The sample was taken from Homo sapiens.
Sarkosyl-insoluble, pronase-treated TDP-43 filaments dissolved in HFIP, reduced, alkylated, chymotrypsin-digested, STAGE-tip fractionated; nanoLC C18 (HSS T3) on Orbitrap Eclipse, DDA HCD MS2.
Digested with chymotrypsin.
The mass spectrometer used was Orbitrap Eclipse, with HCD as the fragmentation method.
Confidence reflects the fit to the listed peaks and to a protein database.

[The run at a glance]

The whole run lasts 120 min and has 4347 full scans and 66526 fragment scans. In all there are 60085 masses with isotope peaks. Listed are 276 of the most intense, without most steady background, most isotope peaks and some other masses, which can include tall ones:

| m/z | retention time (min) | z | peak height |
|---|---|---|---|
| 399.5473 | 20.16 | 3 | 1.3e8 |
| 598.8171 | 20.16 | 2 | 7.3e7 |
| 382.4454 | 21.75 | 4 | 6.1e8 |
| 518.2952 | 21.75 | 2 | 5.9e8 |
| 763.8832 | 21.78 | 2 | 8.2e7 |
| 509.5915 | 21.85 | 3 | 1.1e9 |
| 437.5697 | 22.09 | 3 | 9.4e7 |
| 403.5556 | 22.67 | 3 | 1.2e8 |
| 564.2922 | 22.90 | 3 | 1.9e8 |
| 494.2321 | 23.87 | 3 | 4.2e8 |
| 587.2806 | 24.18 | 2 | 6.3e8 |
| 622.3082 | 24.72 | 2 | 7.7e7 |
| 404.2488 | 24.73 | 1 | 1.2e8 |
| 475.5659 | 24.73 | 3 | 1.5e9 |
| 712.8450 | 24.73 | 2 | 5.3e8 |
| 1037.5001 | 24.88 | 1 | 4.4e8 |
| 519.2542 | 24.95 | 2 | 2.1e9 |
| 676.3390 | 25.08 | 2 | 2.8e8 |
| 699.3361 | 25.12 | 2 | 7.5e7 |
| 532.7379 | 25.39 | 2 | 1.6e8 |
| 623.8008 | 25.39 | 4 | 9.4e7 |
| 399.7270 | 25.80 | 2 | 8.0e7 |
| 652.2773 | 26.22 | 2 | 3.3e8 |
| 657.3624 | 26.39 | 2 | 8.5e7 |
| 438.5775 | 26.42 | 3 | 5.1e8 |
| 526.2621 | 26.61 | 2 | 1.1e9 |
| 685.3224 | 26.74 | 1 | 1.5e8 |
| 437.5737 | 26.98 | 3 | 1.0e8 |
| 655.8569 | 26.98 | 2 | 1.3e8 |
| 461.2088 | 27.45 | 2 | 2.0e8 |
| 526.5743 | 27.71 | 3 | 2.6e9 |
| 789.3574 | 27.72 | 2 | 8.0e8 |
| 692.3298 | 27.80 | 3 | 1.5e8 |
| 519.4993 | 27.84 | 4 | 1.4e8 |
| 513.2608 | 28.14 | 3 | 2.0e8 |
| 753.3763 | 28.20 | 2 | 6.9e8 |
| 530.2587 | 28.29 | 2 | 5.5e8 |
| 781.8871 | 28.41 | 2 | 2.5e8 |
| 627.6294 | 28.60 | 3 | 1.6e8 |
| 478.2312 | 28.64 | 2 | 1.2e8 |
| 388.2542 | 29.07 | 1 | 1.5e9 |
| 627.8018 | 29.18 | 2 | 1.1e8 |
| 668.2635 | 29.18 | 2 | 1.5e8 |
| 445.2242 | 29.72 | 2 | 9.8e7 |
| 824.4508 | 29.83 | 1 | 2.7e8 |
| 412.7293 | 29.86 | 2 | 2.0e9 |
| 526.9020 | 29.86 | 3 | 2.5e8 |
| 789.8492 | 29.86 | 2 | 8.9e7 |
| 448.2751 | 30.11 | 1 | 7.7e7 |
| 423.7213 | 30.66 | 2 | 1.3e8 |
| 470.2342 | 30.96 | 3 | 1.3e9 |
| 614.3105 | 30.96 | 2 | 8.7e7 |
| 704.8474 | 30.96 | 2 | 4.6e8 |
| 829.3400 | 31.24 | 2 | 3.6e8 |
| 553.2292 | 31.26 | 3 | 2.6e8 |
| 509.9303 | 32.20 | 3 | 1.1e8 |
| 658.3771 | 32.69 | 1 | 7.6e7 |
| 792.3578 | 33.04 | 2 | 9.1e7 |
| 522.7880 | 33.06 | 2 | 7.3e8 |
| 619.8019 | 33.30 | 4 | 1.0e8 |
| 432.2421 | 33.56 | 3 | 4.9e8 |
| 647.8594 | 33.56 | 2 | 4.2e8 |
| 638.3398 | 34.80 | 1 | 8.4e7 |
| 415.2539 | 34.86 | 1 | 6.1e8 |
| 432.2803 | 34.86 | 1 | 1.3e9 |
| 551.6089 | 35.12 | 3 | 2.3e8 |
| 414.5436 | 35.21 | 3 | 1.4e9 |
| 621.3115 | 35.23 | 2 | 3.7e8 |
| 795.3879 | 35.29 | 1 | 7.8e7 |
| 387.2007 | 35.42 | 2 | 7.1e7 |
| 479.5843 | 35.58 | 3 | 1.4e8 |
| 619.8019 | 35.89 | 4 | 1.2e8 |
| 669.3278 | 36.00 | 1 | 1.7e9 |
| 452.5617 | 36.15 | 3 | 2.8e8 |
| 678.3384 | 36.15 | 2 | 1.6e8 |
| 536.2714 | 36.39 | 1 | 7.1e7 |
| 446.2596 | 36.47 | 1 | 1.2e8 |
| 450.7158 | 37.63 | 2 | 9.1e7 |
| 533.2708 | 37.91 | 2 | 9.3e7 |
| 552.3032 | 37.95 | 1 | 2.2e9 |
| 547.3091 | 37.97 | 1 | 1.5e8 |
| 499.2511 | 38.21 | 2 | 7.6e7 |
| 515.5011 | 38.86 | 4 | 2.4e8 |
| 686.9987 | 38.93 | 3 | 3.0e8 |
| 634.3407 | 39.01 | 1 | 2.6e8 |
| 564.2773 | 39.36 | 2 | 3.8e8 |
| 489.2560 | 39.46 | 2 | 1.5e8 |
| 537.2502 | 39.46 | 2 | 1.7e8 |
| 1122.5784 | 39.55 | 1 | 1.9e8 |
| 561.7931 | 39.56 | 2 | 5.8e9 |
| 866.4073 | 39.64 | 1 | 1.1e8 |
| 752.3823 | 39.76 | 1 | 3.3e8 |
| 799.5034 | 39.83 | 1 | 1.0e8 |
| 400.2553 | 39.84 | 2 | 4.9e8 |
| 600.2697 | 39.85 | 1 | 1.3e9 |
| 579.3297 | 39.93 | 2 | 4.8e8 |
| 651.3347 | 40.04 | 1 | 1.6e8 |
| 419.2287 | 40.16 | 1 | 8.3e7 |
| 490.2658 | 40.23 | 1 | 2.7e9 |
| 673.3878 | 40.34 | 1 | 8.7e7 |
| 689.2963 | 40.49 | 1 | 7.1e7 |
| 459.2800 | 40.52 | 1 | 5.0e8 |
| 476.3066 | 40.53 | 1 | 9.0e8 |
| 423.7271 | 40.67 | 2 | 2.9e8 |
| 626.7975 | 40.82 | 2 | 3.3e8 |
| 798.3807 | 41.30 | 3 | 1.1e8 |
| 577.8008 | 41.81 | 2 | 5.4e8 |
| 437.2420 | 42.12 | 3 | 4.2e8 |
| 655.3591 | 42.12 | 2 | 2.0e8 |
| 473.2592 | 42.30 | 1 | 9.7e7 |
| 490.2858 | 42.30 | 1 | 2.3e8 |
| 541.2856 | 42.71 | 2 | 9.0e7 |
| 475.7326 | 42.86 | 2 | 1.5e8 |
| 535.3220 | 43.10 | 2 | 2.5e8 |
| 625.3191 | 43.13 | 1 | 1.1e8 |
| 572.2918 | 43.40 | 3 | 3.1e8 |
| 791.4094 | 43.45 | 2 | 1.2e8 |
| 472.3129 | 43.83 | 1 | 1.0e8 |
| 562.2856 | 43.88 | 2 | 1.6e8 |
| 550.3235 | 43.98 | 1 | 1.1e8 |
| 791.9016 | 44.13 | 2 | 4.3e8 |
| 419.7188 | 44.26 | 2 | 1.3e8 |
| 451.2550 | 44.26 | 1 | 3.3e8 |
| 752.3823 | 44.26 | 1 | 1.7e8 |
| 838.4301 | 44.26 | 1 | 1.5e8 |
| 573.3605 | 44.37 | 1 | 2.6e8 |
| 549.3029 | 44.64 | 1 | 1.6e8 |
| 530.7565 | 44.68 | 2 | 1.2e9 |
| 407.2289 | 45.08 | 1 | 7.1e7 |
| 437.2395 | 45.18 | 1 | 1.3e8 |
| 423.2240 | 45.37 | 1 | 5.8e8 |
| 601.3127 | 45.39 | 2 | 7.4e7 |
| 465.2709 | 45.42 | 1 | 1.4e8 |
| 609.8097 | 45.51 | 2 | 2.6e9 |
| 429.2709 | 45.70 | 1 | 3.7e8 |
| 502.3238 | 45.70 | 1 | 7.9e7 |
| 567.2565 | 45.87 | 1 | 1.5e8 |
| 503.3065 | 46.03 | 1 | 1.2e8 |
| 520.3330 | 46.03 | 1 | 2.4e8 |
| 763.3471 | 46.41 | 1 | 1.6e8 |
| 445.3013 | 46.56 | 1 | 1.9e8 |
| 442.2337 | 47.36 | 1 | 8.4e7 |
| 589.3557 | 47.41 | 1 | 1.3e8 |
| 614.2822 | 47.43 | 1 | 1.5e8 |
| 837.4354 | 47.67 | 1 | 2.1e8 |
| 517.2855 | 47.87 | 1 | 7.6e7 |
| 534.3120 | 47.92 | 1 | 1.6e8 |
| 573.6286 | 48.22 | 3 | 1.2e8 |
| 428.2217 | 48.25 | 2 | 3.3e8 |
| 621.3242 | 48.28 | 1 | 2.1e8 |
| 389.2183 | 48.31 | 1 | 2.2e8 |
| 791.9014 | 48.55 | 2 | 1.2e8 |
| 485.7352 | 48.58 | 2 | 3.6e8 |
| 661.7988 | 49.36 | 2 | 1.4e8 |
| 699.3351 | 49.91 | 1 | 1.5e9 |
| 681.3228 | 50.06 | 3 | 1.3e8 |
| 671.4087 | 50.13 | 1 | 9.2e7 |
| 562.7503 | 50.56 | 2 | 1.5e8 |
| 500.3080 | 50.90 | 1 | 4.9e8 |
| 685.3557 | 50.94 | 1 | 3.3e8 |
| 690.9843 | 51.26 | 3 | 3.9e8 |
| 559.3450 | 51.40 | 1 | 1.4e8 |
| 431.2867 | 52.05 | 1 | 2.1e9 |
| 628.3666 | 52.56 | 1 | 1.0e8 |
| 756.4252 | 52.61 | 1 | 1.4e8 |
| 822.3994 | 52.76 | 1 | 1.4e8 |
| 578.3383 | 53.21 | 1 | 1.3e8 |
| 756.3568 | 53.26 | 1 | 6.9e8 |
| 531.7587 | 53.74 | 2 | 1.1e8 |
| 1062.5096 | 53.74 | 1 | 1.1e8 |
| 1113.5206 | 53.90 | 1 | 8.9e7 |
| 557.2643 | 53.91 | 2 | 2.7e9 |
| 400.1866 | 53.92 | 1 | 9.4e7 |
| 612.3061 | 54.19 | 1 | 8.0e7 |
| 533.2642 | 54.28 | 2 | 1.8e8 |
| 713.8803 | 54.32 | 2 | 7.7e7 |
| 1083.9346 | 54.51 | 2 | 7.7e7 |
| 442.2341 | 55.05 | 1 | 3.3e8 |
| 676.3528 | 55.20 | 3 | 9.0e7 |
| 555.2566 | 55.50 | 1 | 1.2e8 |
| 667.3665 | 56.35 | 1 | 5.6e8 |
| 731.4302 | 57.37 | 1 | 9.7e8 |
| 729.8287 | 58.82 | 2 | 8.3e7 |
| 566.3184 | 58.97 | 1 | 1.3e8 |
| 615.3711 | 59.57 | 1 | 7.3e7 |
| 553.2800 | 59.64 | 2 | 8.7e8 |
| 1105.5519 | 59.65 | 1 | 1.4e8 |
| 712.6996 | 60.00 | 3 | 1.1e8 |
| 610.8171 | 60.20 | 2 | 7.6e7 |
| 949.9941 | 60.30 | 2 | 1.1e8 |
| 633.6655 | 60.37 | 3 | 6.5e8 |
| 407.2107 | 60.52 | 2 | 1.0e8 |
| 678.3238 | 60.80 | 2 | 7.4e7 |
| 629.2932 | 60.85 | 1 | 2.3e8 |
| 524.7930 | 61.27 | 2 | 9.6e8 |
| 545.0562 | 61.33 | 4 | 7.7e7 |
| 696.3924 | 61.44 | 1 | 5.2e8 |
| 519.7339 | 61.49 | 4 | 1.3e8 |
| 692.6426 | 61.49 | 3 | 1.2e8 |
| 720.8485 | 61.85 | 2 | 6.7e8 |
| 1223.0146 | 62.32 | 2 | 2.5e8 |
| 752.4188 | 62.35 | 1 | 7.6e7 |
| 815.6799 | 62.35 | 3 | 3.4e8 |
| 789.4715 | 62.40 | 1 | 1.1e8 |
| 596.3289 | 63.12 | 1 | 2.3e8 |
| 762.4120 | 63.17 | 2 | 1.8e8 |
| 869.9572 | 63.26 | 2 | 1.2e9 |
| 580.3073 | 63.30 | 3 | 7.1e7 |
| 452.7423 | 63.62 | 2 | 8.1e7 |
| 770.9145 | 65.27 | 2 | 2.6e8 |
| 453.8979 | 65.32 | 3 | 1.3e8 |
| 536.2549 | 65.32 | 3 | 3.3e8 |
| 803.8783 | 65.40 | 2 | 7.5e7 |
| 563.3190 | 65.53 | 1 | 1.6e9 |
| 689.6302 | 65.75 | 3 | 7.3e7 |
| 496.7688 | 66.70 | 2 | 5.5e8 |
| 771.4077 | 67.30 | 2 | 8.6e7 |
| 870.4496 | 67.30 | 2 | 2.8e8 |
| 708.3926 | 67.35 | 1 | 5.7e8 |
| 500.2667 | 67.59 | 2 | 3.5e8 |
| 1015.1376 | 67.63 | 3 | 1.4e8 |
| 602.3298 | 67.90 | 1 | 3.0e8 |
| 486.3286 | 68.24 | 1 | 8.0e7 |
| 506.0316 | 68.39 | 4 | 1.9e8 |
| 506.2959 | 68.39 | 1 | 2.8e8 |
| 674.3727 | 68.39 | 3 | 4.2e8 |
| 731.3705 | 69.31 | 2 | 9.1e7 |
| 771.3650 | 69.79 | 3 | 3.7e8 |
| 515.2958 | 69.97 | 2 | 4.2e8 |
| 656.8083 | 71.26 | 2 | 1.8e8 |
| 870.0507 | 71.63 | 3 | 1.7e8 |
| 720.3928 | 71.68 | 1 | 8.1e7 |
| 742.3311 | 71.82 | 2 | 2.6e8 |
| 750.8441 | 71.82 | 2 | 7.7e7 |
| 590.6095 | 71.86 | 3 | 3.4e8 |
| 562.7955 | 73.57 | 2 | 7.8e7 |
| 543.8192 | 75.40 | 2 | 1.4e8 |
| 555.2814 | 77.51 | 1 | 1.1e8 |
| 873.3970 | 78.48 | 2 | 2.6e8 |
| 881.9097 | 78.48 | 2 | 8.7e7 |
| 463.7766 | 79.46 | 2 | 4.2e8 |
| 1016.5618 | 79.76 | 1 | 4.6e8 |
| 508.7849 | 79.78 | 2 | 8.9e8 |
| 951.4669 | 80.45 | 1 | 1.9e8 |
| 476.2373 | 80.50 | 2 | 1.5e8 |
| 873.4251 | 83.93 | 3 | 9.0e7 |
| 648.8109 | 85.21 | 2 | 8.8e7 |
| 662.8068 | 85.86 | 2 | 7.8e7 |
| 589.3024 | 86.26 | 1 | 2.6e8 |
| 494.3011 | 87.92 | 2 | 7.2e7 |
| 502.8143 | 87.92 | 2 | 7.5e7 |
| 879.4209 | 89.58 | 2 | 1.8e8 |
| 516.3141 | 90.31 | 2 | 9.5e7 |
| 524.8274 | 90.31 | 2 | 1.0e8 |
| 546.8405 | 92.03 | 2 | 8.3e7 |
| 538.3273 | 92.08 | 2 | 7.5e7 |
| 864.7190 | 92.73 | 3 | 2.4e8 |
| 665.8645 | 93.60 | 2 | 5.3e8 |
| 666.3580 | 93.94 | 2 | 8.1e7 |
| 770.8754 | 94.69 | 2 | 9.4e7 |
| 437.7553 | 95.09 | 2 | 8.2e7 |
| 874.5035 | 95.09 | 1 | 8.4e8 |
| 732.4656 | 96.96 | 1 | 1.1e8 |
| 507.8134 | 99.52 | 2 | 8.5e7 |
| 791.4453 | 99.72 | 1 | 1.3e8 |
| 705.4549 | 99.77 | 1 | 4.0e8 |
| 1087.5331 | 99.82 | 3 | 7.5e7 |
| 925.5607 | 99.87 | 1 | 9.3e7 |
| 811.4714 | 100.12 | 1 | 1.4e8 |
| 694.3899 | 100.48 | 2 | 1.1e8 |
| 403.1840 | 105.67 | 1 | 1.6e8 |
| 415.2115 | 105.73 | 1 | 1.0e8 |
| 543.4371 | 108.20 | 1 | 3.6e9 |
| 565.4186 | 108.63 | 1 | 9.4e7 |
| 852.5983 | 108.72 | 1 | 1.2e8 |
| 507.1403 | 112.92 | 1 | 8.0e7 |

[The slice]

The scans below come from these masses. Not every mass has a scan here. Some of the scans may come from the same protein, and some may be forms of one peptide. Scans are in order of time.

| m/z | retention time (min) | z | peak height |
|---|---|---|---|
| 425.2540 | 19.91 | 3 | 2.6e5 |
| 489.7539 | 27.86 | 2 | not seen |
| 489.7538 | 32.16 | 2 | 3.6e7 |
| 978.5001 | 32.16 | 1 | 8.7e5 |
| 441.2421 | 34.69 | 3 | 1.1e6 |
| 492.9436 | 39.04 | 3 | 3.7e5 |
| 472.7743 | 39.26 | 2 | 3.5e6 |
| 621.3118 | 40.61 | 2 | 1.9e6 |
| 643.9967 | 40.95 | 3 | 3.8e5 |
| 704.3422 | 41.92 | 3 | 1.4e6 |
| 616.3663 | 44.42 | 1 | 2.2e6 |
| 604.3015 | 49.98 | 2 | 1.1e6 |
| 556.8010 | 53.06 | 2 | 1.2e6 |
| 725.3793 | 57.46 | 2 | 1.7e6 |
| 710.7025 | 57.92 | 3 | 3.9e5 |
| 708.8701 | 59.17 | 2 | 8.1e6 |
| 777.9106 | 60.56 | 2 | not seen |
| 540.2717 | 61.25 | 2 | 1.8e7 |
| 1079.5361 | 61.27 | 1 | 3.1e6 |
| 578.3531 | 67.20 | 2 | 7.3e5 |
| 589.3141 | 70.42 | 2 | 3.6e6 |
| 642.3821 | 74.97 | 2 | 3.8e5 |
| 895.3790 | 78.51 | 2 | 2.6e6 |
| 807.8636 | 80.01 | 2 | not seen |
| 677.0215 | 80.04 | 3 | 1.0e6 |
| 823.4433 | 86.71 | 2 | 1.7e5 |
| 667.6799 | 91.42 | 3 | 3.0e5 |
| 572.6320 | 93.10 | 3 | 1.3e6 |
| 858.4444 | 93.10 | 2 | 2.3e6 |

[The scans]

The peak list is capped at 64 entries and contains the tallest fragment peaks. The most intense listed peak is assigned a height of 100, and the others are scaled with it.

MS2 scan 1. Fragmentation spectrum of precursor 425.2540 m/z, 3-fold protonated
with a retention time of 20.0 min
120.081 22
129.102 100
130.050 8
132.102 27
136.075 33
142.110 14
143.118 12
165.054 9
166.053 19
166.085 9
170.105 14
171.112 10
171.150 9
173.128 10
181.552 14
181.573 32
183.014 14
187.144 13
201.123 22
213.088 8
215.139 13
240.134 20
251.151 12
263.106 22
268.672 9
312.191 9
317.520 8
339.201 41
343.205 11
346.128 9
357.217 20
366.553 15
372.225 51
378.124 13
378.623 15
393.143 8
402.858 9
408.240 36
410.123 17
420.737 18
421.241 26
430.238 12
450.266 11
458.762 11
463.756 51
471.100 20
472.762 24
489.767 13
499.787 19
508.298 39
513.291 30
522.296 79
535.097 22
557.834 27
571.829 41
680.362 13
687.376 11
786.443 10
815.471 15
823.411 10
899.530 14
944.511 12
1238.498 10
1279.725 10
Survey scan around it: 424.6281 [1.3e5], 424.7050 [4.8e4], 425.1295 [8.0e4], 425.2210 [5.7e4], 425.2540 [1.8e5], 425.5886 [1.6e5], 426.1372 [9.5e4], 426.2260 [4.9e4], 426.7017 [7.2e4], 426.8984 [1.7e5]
Fragment annotation: y1 = 132.102, b3 = 343.205, b4 = 430.238, b6 = 687.376, b7 = 815.471, b7²⁺ = 408.240, b8 = 944.511, b8²⁺ = 472.762, b9²⁺ = 522.296, b10²⁺ = 571.829, b8-H2O²⁺ = 463.756, b9-H2O²⁺ = 513.291
Sequences that fit:
  SRVSKEKEVVL	firm
Source protein: Aggrecan core protein (ACAN, P16112)

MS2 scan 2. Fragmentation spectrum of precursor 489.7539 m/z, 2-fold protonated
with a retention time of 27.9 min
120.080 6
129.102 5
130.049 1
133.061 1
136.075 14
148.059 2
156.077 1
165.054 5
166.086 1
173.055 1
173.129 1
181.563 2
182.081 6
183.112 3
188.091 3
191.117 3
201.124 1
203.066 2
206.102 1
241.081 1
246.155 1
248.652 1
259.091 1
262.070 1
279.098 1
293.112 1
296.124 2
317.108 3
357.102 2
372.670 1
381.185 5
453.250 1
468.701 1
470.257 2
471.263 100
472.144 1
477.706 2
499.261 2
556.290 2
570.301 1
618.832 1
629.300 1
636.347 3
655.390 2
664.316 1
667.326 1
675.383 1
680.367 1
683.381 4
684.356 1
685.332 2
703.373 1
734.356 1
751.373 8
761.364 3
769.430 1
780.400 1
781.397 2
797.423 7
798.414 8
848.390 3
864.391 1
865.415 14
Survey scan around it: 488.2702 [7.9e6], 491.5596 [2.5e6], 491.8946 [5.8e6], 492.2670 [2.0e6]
Fragment annotation: y1 = 182.081, y2 = 296.124, y5 = 636.347, y6 = 751.373, y7 = 865.415, b4 = 499.261, b6 = 683.381, b7 = 797.423, y2-NH3 = 279.098, y7-NH3 = 848.390, b7-NH3 = 780.400, a4 = 471.263, a6 = 655.390, a7 = 769.430, imm(Y) = 136.075
Sequences that fit:
  LNDRLANY	firm
Source protein: Keratin, type I cuticular Ha8 (KRT38, O76015) (or a close relative)

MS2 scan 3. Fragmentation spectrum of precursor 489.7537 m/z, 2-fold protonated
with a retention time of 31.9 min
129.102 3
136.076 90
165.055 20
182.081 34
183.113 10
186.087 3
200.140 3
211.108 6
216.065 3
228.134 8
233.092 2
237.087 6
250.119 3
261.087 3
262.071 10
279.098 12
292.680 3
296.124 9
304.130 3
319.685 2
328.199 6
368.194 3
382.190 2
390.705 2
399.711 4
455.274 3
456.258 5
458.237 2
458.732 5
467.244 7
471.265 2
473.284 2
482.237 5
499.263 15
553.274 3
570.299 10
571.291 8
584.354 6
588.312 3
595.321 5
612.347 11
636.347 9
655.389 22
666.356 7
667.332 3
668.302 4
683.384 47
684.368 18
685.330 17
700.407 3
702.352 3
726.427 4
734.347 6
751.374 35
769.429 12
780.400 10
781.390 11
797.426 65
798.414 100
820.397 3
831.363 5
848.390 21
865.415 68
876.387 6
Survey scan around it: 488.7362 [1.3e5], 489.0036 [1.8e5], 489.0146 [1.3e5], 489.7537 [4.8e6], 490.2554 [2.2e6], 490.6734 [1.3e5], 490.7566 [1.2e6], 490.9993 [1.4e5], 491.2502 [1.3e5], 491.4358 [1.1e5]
Same precursor as scan 2, but 4 min later. Recurring here: that scan's b4, b6, b7, y1, y2, y5, y6 and y7.
Fragment annotation: y1 = 182.081, y2 = 296.124, y5 = 636.347, y6 = 751.374, y7 = 865.415, b2 = 228.134, b4 = 499.263, b5 = 612.347, b6 = 683.384, b7 = 797.426, y2-NH3 = 279.098, y6-NH3 = 734.347, y7-NH3 = 848.390, b2-NH3 = 211.108, b4-NH3 = 482.237, b5-NH3 = 595.321, b6-NH3 = 666.356, b7-NH3 = 780.400, b7-NH3²⁺ = 390.705, a2 = 200.140, a4 = 471.265, a5 = 584.354, a6 = 655.389, a7 = 769.429, int AN = 186.087, int RLAN = 455.274, int DRLA = 456.258, imm(Y) = 136.076
Sequences that fit:
  LNDRLANY	firm
Source protein: Keratin, type I cuticular Ha8 (KRT38, O76015) (or a close relative)

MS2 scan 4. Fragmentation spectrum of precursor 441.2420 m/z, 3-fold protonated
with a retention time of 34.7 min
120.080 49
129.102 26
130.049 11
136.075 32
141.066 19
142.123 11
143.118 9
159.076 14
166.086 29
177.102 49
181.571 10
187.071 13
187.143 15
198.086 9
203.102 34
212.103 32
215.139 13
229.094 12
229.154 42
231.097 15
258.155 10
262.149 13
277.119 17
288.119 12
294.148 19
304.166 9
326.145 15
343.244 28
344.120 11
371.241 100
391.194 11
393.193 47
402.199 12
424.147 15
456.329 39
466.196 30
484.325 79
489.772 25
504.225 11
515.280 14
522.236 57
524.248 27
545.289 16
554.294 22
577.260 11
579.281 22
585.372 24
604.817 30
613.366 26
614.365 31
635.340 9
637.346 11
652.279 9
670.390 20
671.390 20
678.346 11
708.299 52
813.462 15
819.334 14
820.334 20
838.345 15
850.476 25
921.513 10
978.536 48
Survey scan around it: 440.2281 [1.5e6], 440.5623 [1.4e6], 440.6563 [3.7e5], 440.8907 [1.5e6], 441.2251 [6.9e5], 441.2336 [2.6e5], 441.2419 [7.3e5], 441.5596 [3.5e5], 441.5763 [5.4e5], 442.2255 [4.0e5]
Fragment annotation: y1 = 166.086, y7 = 850.476, y8 = 921.513, y9 = 978.536, y9²⁺ = 489.772, y10²⁺ = 554.294, y11²⁺ = 604.817, b2 = 215.139, y2-H2O = 277.119, y10-H2O²⁺ = 545.289, a2 = 187.143, int TEG = 288.119, imm(F) = 120.080
Sequences that fit:
  ITEGASKRIAEF	firm
Source protein: Isocitrate dehydrogenase [NAD] subunit alpha, mitochondrial (IDH3A, P50213)

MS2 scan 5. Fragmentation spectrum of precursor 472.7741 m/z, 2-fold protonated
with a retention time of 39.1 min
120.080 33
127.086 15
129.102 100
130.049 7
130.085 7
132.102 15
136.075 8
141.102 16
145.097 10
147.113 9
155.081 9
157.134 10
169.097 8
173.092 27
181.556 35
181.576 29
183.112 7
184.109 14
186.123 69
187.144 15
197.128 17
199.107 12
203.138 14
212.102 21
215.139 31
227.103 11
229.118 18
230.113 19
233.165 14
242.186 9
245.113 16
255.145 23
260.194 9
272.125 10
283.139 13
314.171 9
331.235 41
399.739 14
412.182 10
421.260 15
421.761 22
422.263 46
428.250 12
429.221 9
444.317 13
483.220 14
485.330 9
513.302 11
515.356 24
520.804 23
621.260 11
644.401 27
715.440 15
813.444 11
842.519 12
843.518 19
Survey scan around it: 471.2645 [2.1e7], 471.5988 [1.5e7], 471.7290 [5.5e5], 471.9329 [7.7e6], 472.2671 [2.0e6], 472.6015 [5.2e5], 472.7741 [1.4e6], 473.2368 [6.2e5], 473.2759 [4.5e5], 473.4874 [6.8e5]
Fragment annotation: y1 = 132.102, y2 = 203.138, y3 = 331.235, y4 = 444.317, y5 = 515.356, y6 = 644.401, y7 = 715.440, b3 = 230.113, b9 = 813.444, y8-H2O²⁺ = 399.739, y9-H2O²⁺ = 428.250, b3-H2O = 212.102, b4-H2O = 283.139, b5-H2O = 412.182, b6-H2O = 483.220, int AEA = 272.125, int EAI = 314.171
Sequences that fit:
  AGTAEAIKAL	firm
Source protein: Glutamine amidotransferase-like class 1 domain-containing protein 3, mitochondrial (GATD3, P0DPI2)

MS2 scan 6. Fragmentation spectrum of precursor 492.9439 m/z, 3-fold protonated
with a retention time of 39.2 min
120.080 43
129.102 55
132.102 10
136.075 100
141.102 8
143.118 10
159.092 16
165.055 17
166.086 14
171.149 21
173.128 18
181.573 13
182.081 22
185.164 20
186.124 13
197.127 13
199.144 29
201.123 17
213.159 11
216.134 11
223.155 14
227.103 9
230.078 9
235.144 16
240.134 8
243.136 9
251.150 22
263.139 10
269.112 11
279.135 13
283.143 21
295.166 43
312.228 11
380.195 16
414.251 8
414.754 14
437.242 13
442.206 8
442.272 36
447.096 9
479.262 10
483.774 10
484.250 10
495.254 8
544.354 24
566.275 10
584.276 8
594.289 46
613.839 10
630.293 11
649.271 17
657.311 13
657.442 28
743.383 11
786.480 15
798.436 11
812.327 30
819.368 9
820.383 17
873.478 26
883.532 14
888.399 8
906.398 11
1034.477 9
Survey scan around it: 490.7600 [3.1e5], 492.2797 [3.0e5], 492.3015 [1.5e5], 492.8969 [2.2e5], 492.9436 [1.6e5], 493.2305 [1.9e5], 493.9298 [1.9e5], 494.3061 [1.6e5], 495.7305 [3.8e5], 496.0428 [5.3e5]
Fragment annotation: y4 = 544.354, y5 = 657.442, y6 = 786.480, y7 = 883.532, y7²⁺ = 442.272, y10²⁺ = 613.839, b2 = 251.150, b3 = 380.195, b4 = 479.262, b4²⁺ = 240.134, b5 = 594.289, b7 = 820.383, y1-H2O = 129.102, a2 = 223.155
Sequences that fit:
  HLEVDPEIQRIK	firm
Source protein: Keratin, type II cytoskeletal 1b (KRT77, Q7Z794) (or a close relative)

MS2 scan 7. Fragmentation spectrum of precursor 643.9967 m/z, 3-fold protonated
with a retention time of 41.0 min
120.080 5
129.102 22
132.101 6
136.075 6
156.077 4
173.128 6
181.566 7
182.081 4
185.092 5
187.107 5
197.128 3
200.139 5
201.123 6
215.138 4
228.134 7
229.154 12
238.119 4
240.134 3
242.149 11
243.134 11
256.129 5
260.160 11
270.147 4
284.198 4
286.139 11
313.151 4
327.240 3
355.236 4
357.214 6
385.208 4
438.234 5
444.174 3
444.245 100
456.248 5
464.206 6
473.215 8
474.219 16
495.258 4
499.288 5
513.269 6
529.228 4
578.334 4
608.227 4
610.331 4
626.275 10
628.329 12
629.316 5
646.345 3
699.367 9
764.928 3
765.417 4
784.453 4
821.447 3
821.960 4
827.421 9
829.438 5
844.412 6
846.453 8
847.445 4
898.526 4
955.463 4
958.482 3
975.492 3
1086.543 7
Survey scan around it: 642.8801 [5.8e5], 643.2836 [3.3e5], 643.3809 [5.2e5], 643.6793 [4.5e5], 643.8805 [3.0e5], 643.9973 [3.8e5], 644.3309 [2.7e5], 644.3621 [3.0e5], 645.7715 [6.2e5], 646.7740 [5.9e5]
Fragment annotation: y1 = 132.101, y2 = 260.160, y5 = 646.345, y7 = 846.453, y8 = 975.492, b2 = 200.139, b5 = 499.288, b6 = 628.329, b7 = 699.367, b8 = 827.421, y2-H2O = 242.149, y2-NH3 = 243.134, y5-NH3 = 629.316, y7-NH3 = 829.438, y8-NH3 = 958.482, y9-NH3 = 1086.543, b4-NH3²⁺ = 185.092
Sequences that fit:
  AKADLEAQQESLKEEQL	firm
Source protein: Keratin, type I cuticular Ha8 (KRT38, O76015) (or a close relative)

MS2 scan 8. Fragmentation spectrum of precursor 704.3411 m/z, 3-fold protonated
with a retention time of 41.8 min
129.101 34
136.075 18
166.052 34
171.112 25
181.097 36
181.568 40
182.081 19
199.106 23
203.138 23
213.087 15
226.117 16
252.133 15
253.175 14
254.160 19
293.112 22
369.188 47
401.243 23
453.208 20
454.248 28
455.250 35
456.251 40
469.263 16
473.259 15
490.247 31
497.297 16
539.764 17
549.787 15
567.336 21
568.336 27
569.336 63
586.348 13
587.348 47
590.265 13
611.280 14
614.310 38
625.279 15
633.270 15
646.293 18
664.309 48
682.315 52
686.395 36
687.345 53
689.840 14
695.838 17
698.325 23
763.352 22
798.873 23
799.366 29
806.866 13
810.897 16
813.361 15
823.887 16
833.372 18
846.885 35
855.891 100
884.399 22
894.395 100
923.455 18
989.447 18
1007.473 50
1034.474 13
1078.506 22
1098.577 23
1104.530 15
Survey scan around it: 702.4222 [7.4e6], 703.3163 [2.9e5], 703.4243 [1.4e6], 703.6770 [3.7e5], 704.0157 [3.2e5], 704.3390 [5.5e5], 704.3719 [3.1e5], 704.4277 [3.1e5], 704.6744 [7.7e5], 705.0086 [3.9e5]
Fragment annotation: y2 = 203.138, y4 = 401.243, y11 = 1104.530, b4 = 453.208, b6 = 611.280, b7 = 682.315, b9 = 894.395, b10 = 1007.473, b11 = 1078.506, b11²⁺ = 539.764, b14²⁺ = 689.840, b15²⁺ = 763.352, b16²⁺ = 798.873, b17²⁺ = 855.891, b7-H2O = 664.309, b17-H2O²⁺ = 846.885, p-H2O³⁺ = 698.325
Sequences that fit:
  ESVHGTAPDIAGKDM[+15.9949]ANPTAL	firm
Source protein: Isocitrate dehydrogenase [NAD] subunit alpha, mitochondrial (IDH3A, P50213)

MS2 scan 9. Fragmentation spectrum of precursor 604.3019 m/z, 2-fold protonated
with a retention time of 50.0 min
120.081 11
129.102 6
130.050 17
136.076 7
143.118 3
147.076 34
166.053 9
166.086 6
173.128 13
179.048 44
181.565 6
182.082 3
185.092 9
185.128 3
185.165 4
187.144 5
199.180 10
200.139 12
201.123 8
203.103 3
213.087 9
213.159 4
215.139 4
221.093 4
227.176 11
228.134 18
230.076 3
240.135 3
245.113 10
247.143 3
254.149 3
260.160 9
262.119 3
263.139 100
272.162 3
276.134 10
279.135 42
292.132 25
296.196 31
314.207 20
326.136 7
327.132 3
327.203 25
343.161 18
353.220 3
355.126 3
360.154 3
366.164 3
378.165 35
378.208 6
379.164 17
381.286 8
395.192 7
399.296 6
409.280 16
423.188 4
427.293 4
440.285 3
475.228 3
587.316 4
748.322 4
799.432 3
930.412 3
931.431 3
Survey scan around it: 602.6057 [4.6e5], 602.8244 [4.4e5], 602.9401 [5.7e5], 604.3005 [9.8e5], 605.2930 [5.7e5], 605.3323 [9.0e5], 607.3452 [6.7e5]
Fragment annotation: y1 = 147.076, y2 = 260.160, b2 = 276.134, b4 = 475.228, b7 = 748.322, y1-NH3 = 130.050, imm(F) = 120.081
Sequences that fit:
  FQAQSEGISLQ	fair
Source protein: Keratin, type I cuticular Ha8 (KRT38, O76015) (or a close relative), if the peptide is right

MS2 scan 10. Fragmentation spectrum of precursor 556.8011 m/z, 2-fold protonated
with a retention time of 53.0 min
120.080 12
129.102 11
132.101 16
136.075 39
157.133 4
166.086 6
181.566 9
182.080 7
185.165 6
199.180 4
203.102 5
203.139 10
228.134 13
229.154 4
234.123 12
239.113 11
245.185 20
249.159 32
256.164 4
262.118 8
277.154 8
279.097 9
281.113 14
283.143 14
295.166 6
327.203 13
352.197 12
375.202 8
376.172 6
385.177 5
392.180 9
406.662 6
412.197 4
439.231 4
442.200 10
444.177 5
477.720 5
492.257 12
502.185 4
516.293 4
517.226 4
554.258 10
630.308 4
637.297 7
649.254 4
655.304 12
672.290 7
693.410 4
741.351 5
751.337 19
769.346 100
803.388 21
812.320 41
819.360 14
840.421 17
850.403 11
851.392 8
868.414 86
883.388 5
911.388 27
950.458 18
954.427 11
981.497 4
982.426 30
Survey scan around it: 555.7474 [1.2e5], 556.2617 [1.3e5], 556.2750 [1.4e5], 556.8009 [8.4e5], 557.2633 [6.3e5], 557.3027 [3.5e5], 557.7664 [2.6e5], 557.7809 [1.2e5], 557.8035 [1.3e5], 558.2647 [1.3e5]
Fragment annotation: y1 = 132.101, y2 = 245.185, b2 = 239.113, b3 = 352.197, b4 = 439.231, b5 = 554.258, b6 = 655.304, b7 = 769.346, b7²⁺ = 385.177, b8 = 868.414, b9 = 981.497, b6-H2O = 637.297, b7-H2O = 751.337, b7-H2O²⁺ = 376.172, b8-H2O = 850.403, b8-NH3 = 851.392, a7 = 741.351, a8 = 840.421, int NVI = 327.203
Sequences that fit:
  THISDTNVIL	firm
Source protein: Keratin, type II cytoskeletal 1b (KRT77, Q7Z794) (or a close relative)

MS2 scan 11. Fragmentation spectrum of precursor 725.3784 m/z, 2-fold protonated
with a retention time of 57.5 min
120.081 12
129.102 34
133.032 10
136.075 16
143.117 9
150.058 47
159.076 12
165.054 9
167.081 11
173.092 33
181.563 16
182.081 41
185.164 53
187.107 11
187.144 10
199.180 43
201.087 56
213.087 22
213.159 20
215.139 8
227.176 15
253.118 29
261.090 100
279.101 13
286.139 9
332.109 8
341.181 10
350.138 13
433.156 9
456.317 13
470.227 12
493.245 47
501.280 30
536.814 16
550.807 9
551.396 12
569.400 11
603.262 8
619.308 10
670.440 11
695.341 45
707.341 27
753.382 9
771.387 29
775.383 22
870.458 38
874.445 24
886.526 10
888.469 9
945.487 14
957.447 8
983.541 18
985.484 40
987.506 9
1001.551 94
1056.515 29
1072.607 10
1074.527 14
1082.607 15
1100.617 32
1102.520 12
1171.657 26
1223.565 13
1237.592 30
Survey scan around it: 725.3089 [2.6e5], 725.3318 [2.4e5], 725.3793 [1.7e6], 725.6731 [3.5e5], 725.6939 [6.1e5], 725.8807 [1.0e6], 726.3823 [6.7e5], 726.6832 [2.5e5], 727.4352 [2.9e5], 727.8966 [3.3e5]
Fragment annotation: y1 = 150.058, y2 = 279.101, y3 = 350.138, b2 = 227.176, b4 = 456.317, b5 = 569.400, b6 = 670.440, b8 = 886.526, b9 = 1001.551, b9²⁺ = 501.280, b10 = 1100.617, b10²⁺ = 550.807, b11 = 1171.657, y2-H2O = 261.090, b5-H2O = 551.396, b9-H2O = 983.541, b10-H2O = 1082.607, a2 = 199.180, int DVA = 286.139, int SED = 332.109, int TSED = 433.156
Sequences that fit:
  IIKTITSEDVAEM	firm
Source protein: Phosphatidylinositol 5-phosphate 4-kinase type-2 alpha (PIP4K2A, P48426)

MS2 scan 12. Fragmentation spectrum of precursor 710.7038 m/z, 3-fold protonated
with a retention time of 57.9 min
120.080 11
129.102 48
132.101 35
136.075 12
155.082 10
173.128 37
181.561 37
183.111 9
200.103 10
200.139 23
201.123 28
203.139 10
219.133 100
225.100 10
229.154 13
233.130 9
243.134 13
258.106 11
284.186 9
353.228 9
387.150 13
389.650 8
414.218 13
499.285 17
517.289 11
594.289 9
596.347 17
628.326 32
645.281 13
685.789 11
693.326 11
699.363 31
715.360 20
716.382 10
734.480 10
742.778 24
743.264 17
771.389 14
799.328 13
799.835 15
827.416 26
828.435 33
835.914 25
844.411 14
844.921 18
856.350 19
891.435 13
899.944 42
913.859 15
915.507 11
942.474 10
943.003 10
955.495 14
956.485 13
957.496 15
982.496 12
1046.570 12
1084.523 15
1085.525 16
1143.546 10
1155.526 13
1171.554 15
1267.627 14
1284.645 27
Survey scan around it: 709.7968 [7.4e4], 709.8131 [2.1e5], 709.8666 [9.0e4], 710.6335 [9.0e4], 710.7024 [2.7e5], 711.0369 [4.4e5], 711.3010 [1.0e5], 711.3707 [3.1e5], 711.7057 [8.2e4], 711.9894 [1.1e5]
Against scan 7, this peptide measures about 200.12 Da heavier. Shared peaks include that scan's b2, b5, b6, b7, b8 and y1. Moved by the same mass: scan 7's y7 to 1046.570 (y9 here).
Fragment annotation: y1 = 132.101, y2 = 219.133, y9 = 1046.570, b2 = 200.139, b5 = 499.285, b6 = 628.326, b7 = 699.363, b8 = 827.416, b8²⁺ = 414.218, b9 = 955.495, b10 = 1084.523, b11 = 1171.554, b12 = 1284.645, b14²⁺ = 771.389, b15²⁺ = 835.914, b16²⁺ = 899.944, b17²⁺ = 956.485, y2-H2O = 201.123, y7-H2O = 828.435, b2-NH3 = 183.111, b12-NH3 = 1267.627, b16-NH3²⁺ = 891.435, int AQ = 200.103, int LE = 243.134, int QE = 258.106, int EEQ = 387.150, b10 isotope = 1085.525
Sequences that fit:
  AKADLEAQQESLKEEQLSL	firm
Source protein: Keratin, type I cuticular Ha8 (KRT38, O76015) (or a close relative)

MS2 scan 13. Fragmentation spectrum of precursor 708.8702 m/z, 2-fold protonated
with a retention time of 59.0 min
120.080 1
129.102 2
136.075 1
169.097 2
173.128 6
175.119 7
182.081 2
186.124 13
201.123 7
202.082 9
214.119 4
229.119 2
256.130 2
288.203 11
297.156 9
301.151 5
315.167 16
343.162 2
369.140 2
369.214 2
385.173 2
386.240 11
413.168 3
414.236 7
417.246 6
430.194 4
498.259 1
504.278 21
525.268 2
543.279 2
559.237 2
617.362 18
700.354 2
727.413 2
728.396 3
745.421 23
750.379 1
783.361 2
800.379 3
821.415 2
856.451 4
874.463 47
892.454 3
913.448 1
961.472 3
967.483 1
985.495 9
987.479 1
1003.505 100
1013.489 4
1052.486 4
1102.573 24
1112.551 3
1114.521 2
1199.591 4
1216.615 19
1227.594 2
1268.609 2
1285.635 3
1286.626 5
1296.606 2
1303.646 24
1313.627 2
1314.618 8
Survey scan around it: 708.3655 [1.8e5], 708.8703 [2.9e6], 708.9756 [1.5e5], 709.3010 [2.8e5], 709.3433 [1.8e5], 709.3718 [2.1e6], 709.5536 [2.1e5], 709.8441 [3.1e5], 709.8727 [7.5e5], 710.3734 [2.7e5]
Fragment annotation: y1 = 175.119, y2 = 288.203, y3 = 417.246, y4 = 504.278, y5 = 617.362, y6 = 745.421, y7 = 874.463, y8 = 1003.505, y9 = 1102.573, y10 = 1216.615, y11 = 1303.646, b2 = 201.123, b3 = 315.167, b4 = 414.236, b5 = 543.279, b7 = 800.379, y6-H2O = 727.413, y6-NH3 = 728.396, y7-H2O = 856.451, y8-H2O = 985.495, y10-NH3 = 1199.591, y11-H2O = 1285.635, y11-NH3 = 1286.626, b3-H2O = 297.156, b5-H2O = 525.268, a2 = 173.128, a4 = 386.240, p-NH3²⁺ = 700.354, int NV-CO = 186.124, int SN = 202.082, int NV = 214.119, int VE = 229.119, int SNV = 301.151, int NVE = 343.162, int SNVE = 430.194
Sequences that fit:
  ISNVEEQLSEIR	firm
Source protein: Keratin, type I cuticular Ha8 (KRT38, O76015) (or a close relative)

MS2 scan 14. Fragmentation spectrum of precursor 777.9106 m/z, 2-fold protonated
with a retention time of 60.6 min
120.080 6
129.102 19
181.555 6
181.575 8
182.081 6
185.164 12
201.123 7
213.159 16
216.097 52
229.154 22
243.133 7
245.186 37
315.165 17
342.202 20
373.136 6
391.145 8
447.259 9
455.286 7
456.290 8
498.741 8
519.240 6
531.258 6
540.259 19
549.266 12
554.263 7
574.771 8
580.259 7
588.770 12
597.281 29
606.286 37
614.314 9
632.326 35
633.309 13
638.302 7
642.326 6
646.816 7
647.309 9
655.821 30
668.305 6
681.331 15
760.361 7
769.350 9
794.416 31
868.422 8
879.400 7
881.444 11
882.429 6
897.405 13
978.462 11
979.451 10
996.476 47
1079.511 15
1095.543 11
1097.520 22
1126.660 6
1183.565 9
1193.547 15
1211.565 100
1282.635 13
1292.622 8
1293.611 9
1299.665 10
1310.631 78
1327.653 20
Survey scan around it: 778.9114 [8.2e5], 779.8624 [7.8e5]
Relative to scan 10, the neutral mass is about 442.22 Da heavier. The peaks in common include scan 10's y2. Moved by the same mass: that scan's b2 to 681.331 (b6 here), b3 to 794.416 (b7 here), b4 to 881.444 (b8 here), b5 to 996.476 (b9 here), b6 to 1097.520 (b10 here).
Fragment annotation: y2 = 245.186, b2 = 216.097, b3 = 315.165, b6 = 681.331, b7 = 794.416, b8 = 881.444, b9 = 996.476, b9²⁺ = 498.741, b10 = 1097.520, b10²⁺ = 549.266, b11 = 1211.565, b11²⁺ = 606.286, b12 = 1310.631, b12²⁺ = 655.821, b9-H2O = 978.462, b9-NH3 = 979.451, b10-H2O = 1079.511, b10-H2O²⁺ = 540.259, b11-H2O = 1193.547, b11-H2O²⁺ = 597.281, b12-H2O = 1292.622, b12-NH3 = 1293.611, b12-H2O²⁺ = 646.816, b12-NH3²⁺ = 647.309, a11 = 1183.565, a12 = 1282.635, int VI-CO = 185.164, int IS = 201.123, int VI = 213.159
Sequences that fit:
  SQVQTHISDTNVIL	firm
Source protein: Keratin, type II cytoskeletal 1b (KRT77, Q7Z794) (or a close relative)

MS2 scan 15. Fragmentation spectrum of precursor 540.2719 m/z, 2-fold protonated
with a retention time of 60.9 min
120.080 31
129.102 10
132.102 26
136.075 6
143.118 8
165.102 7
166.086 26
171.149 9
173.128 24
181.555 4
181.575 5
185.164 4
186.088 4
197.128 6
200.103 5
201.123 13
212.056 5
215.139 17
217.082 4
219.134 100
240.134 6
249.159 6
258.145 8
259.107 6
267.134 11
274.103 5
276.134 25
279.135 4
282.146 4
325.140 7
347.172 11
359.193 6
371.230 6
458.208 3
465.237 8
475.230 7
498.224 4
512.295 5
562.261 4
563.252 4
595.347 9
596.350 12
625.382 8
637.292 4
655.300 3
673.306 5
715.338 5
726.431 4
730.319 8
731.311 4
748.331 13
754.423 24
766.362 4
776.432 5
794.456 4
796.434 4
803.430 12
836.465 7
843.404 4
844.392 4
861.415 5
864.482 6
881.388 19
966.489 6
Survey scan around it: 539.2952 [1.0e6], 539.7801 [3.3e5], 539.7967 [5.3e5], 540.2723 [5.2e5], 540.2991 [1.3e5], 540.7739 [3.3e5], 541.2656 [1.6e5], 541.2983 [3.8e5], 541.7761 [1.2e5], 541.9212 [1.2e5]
Fragment annotation: y1 = 132.102, y2 = 219.134, b2 = 276.134, b3 = 347.172, b4 = 475.230, b5 = 562.261, b7 = 748.331, b8 = 861.415, y2-H2O = 201.123, y4-H2O = 371.230, b2-NH3 = 259.107, b4-NH3 = 458.208, b7-H2O = 730.319, b8-H2O = 843.404, b8-NH3 = 844.392, int QA = 200.103, int SE = 217.082, int GIS-H2O = 240.134, int GIS = 258.145, int SEG = 274.103, imm(F) = 120.080
Sequences that fit:
  FQAQSEGISL	firm
Source protein: Keratin, type I cuticular Ha8 (KRT38, O76015) (or a close relative)

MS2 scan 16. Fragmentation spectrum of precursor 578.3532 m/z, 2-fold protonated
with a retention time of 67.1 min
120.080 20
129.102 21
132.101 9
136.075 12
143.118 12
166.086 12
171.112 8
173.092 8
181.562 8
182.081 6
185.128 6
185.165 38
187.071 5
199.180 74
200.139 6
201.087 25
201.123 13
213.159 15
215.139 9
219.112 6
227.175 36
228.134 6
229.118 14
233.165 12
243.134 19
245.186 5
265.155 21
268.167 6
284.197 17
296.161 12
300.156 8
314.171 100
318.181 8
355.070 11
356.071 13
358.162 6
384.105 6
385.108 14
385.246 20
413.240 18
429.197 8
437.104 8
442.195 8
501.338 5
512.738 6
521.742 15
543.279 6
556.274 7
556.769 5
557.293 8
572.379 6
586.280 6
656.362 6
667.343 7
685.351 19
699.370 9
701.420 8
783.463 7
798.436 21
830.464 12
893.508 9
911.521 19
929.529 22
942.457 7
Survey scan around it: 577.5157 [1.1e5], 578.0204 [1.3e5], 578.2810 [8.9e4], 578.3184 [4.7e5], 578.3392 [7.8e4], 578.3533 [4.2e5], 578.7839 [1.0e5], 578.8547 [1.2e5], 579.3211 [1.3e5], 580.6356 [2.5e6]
Fragment annotation: y1 = 132.101, y2 = 245.186, y4 = 501.338, y5 = 572.379, y6 = 701.420, y7 = 830.464, y8 = 929.529, b2 = 227.175, b7 = 783.463, b8 = 911.521, b8-H2O = 893.508, a2 = 199.180, int VEE = 358.162, int VEEA = 429.197
Sequences that fit:
  IIVEEAKQIL	firm
Source protein: Cofilin-2 (CFL2, Q9Y281)

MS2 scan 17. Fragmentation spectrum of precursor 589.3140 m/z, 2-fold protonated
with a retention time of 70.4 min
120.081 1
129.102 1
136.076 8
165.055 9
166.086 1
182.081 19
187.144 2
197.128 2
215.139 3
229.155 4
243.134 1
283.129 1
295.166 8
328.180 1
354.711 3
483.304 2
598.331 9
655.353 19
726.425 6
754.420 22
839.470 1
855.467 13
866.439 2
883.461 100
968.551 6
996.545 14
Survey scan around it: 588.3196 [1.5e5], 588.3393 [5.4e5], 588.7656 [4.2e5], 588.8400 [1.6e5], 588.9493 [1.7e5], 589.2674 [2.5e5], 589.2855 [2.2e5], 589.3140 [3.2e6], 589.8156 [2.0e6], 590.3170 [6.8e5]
Fragment annotation: y1 = 182.081, y2 = 295.166, b4 = 483.304, b5 = 598.331, b6 = 655.353, b6²⁺ = 328.180, b7 = 754.420, b8 = 883.461, b9 = 996.545, b8-NH3 = 866.439, a7 = 726.425, a8 = 855.467, a9 = 968.551, int EI-CO = 215.139, int EI = 243.134, imm(Y) = 136.076
Sequences that fit:
  RLNVDGVEIY	firm
Source protein: Phosphatidylinositol 5-phosphate 4-kinase type-2 alpha (PIP4K2A, P48426)

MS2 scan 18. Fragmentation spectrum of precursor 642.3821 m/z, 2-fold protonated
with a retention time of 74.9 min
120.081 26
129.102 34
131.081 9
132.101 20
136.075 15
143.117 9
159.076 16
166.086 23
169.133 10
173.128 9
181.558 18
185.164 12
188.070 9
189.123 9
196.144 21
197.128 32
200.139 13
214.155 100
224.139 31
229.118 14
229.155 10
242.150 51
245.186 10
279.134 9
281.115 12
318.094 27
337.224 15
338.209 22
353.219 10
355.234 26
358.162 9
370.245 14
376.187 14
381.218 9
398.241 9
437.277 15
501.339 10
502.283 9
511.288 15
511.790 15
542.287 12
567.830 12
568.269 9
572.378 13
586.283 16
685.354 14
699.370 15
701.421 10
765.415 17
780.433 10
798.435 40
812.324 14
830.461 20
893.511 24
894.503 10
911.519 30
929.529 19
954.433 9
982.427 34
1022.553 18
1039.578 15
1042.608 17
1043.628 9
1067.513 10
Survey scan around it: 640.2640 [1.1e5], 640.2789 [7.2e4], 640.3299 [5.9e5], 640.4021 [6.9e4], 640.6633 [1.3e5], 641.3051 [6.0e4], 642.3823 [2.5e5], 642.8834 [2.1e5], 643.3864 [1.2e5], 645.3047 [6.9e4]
Against scan 16, this peptide measures about 128.06 Da heavier. The peaks in common include that scan's y1, y2, y4, y5, y6, y7 and y8. Moved by the same mass: scan 16's b2 to 355.234 (b3 here), b7 to 911.519 (b8 here), b8 to 1039.578 (b9 here).
Fragment annotation: y1 = 132.101, y2 = 245.186, y4 = 501.339, y5 = 572.378, y6 = 701.421, y7 = 830.461, y8 = 929.529, y9 = 1042.608, b2 = 242.150, b3 = 355.234, b8 = 911.519, b9 = 1039.578, b2-H2O = 224.139, b3-H2O = 337.224, b3-NH3 = 338.209, b4-NH3 = 437.277, b7-H2O = 765.415, b8-H2O = 893.511, b9-NH3 = 1022.553, b9-H2O²⁺ = 511.288, b10-H2O²⁺ = 567.830, a2 = 214.155, int AK = 200.139, int VE = 229.118, int VEE = 358.162, int KQI = 370.245, b9-H2O²⁺ isotope = 511.790
Sequences that fit:
  QIIVEEAKQIL	firm
Source protein: Cofilin-2 (CFL2, Q9Y281)

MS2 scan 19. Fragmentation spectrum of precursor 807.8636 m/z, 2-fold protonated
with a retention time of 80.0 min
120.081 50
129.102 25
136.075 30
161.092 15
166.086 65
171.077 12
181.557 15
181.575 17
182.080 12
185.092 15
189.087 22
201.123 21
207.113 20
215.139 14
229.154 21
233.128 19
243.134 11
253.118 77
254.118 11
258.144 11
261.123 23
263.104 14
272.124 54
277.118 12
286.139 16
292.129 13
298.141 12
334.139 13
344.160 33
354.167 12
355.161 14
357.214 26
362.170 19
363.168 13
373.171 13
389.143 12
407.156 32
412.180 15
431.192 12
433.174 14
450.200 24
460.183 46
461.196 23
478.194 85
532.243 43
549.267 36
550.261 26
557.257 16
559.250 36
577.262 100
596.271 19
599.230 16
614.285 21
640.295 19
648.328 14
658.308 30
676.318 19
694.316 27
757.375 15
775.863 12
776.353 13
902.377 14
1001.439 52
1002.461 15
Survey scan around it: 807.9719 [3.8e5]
Fragment annotation: y1 = 166.086, y2 = 253.118, y3 = 354.167, y5 = 614.285, b3 = 272.124, b6 = 557.257, b7 = 658.308, b8 = 757.375, b10 = 1001.439, y5-H2O = 596.271, b3-H2O = 254.118, b7-H2O = 640.295, a2 = 129.102, int GDI = 286.139, int PYT-H2O = 344.160, int PYT = 362.170, int GDTV = 373.171, imm(F) = 120.081, imm(Y) = 136.075
Sequences that fit:
  VGDIGDTVEDPYTSF	firm
Source protein: Cofilin-2 (CFL2, Q9Y281)

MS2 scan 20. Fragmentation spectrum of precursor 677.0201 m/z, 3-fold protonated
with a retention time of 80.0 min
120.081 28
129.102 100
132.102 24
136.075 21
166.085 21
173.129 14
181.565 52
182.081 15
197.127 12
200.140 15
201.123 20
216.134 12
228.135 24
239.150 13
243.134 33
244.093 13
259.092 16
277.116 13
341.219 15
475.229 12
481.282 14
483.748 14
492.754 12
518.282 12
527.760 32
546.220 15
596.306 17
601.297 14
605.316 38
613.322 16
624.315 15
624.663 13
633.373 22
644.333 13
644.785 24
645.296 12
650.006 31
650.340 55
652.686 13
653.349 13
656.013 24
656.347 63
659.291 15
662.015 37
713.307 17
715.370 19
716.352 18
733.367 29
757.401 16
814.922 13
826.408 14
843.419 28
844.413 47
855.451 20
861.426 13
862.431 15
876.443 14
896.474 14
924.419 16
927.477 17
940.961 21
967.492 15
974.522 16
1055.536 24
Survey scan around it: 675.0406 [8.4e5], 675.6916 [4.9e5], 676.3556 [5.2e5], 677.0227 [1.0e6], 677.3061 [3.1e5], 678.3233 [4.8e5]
Fragment annotation: y1 = 132.102, y4 = 518.282, y5 = 605.316, y6 = 733.367, y7 = 861.426, y8 = 974.522, b5 = 613.322, b7 = 855.451, b8²⁺ = 492.754, b9 = 1055.536, y2-H2O = 243.134, y6-H2O = 715.370, y6-NH3 = 716.352, y7-H2O = 843.419, y7-NH3 = 844.413, b2-H2O = 239.150, b2-H2O²⁺ = 120.081, b4-NH3 = 481.282, b5-NH3 = 596.306, b8-NH3 = 967.492, b8-H2O²⁺ = 483.748, b15-NH3²⁺ = 876.443, b16-NH3²⁺ = 940.961
Sequences that fit:
  QKLQDLEEALQQSKEEL	firm
Source protein: Keratin, type II cytoskeletal 1b (KRT77, Q7Z794) (or a close relative)

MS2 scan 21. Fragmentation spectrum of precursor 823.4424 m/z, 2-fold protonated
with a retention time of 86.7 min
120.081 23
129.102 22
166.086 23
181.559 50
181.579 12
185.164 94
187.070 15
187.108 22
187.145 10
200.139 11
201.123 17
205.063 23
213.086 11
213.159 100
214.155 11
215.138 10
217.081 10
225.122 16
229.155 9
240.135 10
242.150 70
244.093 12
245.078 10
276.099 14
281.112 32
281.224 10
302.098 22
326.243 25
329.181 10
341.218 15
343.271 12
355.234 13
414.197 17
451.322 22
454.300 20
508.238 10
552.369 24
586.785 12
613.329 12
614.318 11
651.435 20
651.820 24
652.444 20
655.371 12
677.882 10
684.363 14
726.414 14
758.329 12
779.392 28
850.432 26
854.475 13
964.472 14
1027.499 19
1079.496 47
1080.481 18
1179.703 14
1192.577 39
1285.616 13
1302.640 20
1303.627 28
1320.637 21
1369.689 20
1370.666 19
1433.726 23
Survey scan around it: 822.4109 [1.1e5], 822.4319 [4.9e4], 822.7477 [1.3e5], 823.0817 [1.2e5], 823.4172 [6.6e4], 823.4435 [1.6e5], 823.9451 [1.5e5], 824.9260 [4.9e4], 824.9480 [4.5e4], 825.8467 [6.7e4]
Fragment annotation: y1 = 166.086, y2 = 281.112, y7 = 779.392, y8 = 850.432, y9 = 964.472, y10 = 1079.496, y11 = 1192.577, y12 = 1320.637, y13 = 1433.726, b2 = 213.159, b3 = 326.243, b4 = 454.300, b11 = 1179.703, y12-H2O = 1302.640, y12-H2O²⁺ = 651.820, a2 = 185.164, int AD = 187.070, int AK = 200.139, int LQ-CO = 214.155, int LQ = 242.150, int ADD = 302.098, int VLQ = 341.218, int LQI = 355.234, int IDNA = 414.197, imm(F) = 120.081
Sequences that fit:
  LVLQIDNAKLAADDF	good

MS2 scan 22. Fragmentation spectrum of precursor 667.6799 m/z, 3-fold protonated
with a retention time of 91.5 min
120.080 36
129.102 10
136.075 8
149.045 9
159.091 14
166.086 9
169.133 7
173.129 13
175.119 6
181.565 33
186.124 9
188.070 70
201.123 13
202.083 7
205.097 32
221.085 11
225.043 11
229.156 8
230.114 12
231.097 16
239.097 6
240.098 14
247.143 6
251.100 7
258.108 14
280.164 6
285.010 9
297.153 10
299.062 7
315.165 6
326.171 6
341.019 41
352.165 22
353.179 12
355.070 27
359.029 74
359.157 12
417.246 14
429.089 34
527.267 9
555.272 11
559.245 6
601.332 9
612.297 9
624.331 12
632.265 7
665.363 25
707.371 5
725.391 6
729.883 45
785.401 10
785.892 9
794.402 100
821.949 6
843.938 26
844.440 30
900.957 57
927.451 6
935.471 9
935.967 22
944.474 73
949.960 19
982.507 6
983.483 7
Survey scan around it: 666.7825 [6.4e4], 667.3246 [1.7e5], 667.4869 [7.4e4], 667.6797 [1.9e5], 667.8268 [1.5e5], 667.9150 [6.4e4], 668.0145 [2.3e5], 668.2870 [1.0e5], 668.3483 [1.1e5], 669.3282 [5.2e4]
Compared with scan 13, the neutral mass is about 584.29 Da heavier. The peaks in common include that scan's b2, b3 and y1.
Fragment annotation: y1 = 175.119, y3 = 417.246, y10²⁺ = 601.332, y11²⁺ = 665.363, y12²⁺ = 729.883, y13²⁺ = 794.402, y14²⁺ = 843.938, y15²⁺ = 900.957, y16²⁺ = 944.474, b2 = 201.123, b3 = 315.165, y13-H2O²⁺ = 785.401, y13-NH3²⁺ = 785.892, y16-H2O²⁺ = 935.471, y16-NH3²⁺ = 935.967, b3-H2O = 297.153, a2 = 173.129, y14²⁺ isotope = 844.440
Sequences that fit:
  ISNVEEQLSEIRADLER	firm
Source protein: Keratin, type I cuticular Ha8 (KRT38, O76015) (or a close relative)

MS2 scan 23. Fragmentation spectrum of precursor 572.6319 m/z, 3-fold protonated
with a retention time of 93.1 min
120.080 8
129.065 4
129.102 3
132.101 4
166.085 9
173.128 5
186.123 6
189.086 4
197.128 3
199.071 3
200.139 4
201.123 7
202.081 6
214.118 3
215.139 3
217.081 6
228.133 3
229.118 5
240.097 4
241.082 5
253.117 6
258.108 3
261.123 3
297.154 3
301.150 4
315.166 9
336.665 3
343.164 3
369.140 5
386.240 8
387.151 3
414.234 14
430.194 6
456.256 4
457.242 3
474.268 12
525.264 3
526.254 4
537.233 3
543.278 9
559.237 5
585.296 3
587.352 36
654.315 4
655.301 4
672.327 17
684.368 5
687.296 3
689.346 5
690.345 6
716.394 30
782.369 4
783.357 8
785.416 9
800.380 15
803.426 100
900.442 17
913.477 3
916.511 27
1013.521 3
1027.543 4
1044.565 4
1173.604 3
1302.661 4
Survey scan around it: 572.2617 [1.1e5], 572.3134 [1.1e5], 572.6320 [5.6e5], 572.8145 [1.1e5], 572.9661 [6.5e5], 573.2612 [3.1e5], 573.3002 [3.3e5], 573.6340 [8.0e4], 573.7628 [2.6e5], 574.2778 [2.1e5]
Against scan 22, this peptide measures about 285.14 Da lighter. Shared peaks include scan 22's b2 and b3. Moved by the same mass: that scan's y3 to 132.101 (y1 here).
Fragment annotation: y1 = 132.101, y4 = 474.268, y5 = 587.352, y6 = 716.394, y7 = 803.426, y8 = 916.511, y9 = 1044.565, y10 = 1173.604, y11 = 1302.661, b2 = 201.123, b3 = 315.166, b4 = 414.234, b5 = 543.278, b6 = 672.327, b7 = 800.380, y2-H2O = 229.118, y4-H2O = 456.256, y4-NH3 = 457.242, y7-H2O = 785.416, y9-NH3 = 1027.543, b3-H2O = 297.154, b5-H2O = 525.264, b5-NH3 = 526.254, b6-H2O = 654.315, b6-NH3 = 655.301, b7-H2O = 782.369, b7-NH3 = 783.357, a2 = 173.128, a4 = 386.240, int NV-CO = 186.123, int SE-CO = 189.086, int SE-H2O = 199.071, int SN = 202.081, int NV = 214.118, int SE = 217.081, int EQ-H2O = 240.097, int EQ = 258.108, int SNV = 301.150, int NVE = 343.164, int EEQ-H2O = 369.140, int EEQ = 387.151, int SNVE = 430.194
Sequences that fit:
  ISNVEEQLSEIRADL	firm
Source protein: Keratin, type I cuticular Ha8 (KRT38, O76015) (or a close relative)

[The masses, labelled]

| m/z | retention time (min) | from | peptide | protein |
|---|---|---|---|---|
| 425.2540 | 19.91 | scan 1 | SRVSKEKEVVL | ACAN |
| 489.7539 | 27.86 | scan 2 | LNDRLANY | KRT38 (or a close relative) |
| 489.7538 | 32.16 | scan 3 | LNDRLANY | KRT38 (or a close relative) |
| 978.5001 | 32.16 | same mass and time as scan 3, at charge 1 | LNDRLANY | KRT38 (or a close relative) |
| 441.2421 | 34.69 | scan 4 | ITEGASKRIAEF | IDH3A |
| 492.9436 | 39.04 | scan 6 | HLEVDPEIQRIK | KRT77 (or a close relative) |
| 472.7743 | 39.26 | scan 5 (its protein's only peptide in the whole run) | AGTAEAIKAL | GATD3 (rests on one peptide) |
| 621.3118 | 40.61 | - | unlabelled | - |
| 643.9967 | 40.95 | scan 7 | AKADLEAQQESLKEEQL | KRT38 (or a close relative) |
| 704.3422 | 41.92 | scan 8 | ESVHGTAPDIAGKDM[+15.9949]ANPTAL | IDH3A |
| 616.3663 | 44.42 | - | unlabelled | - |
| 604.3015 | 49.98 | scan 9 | FQAQSEGISLQ (uncertain) | KRT38 (or a close relative), if the peptide is right |
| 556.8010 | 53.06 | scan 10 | THISDTNVIL | KRT77 (or a close relative) |
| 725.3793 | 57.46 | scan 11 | IIKTITSEDVAEM | PIP4K2A |
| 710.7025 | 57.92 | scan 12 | AKADLEAQQESLKEEQLSL | KRT38 (or a close relative) |
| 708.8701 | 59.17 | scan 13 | ISNVEEQLSEIR | KRT38 (or a close relative) |
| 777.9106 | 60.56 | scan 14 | SQVQTHISDTNVIL | KRT77 (or a close relative) |
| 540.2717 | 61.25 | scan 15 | FQAQSEGISL | KRT38 (or a close relative) |
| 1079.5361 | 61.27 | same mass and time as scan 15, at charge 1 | FQAQSEGISL | KRT38 (or a close relative) |
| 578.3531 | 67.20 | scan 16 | IIVEEAKQIL | CFL2 |
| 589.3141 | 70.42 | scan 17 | RLNVDGVEIY | PIP4K2A |
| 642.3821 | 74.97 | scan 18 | QIIVEEAKQIL | CFL2 |
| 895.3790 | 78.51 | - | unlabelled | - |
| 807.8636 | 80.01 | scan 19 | VGDIGDTVEDPYTSF | CFL2 |
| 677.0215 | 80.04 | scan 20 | QKLQDLEEALQQSKEEL | KRT77 (or a close relative) |
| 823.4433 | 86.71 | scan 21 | LVLQIDNAKLAADDF | - |
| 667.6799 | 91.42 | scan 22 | ISNVEEQLSEIRADLER | KRT38 (or a close relative) |
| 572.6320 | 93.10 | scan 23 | ISNVEEQLSEIRADL | KRT38 (or a close relative) |
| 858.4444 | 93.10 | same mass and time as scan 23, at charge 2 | ISNVEEQLSEIRADL | KRT38 (or a close relative) |

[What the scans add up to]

- Scans 2, 3, 7, 12, 13, 15, 22 and 23: 7 peptides of Keratin, type I cuticular Ha8 (KRT38, O76015). These scans cover residues 111-118, 220-238, 295-304 and 366-382 of its 456 residues. 4 of the peptides could also come from a close relative. Scan 9 may belong here too.
- Scans 4 and 8: 2 peptides of Isocitrate dehydrogenase [NAD] subunit alpha, mitochondrial (IDH3A, P50213). These scans cover residues 171-182 and 287-307 of its 366 residues.
- Scans 6, 10, 14 and 20: 4 peptides of Keratin, type II cytoskeletal 1b (KRT77, Q7Z794). These scans cover residues 150-161, 308-321 and 426-442 of its 578 residues.
- Scans 11 and 17: 2 peptides of Phosphatidylinositol 5-phosphate 4-kinase type-2 alpha (PIP4K2A, P48426). These scans cover residues 143-155 and 183-192 of its 406 residues.
- Scans 16, 18 and 19: 3 peptides of Cofilin-2 (CFL2, Q9Y281). These scans cover residues 46-71 of its 166 residues.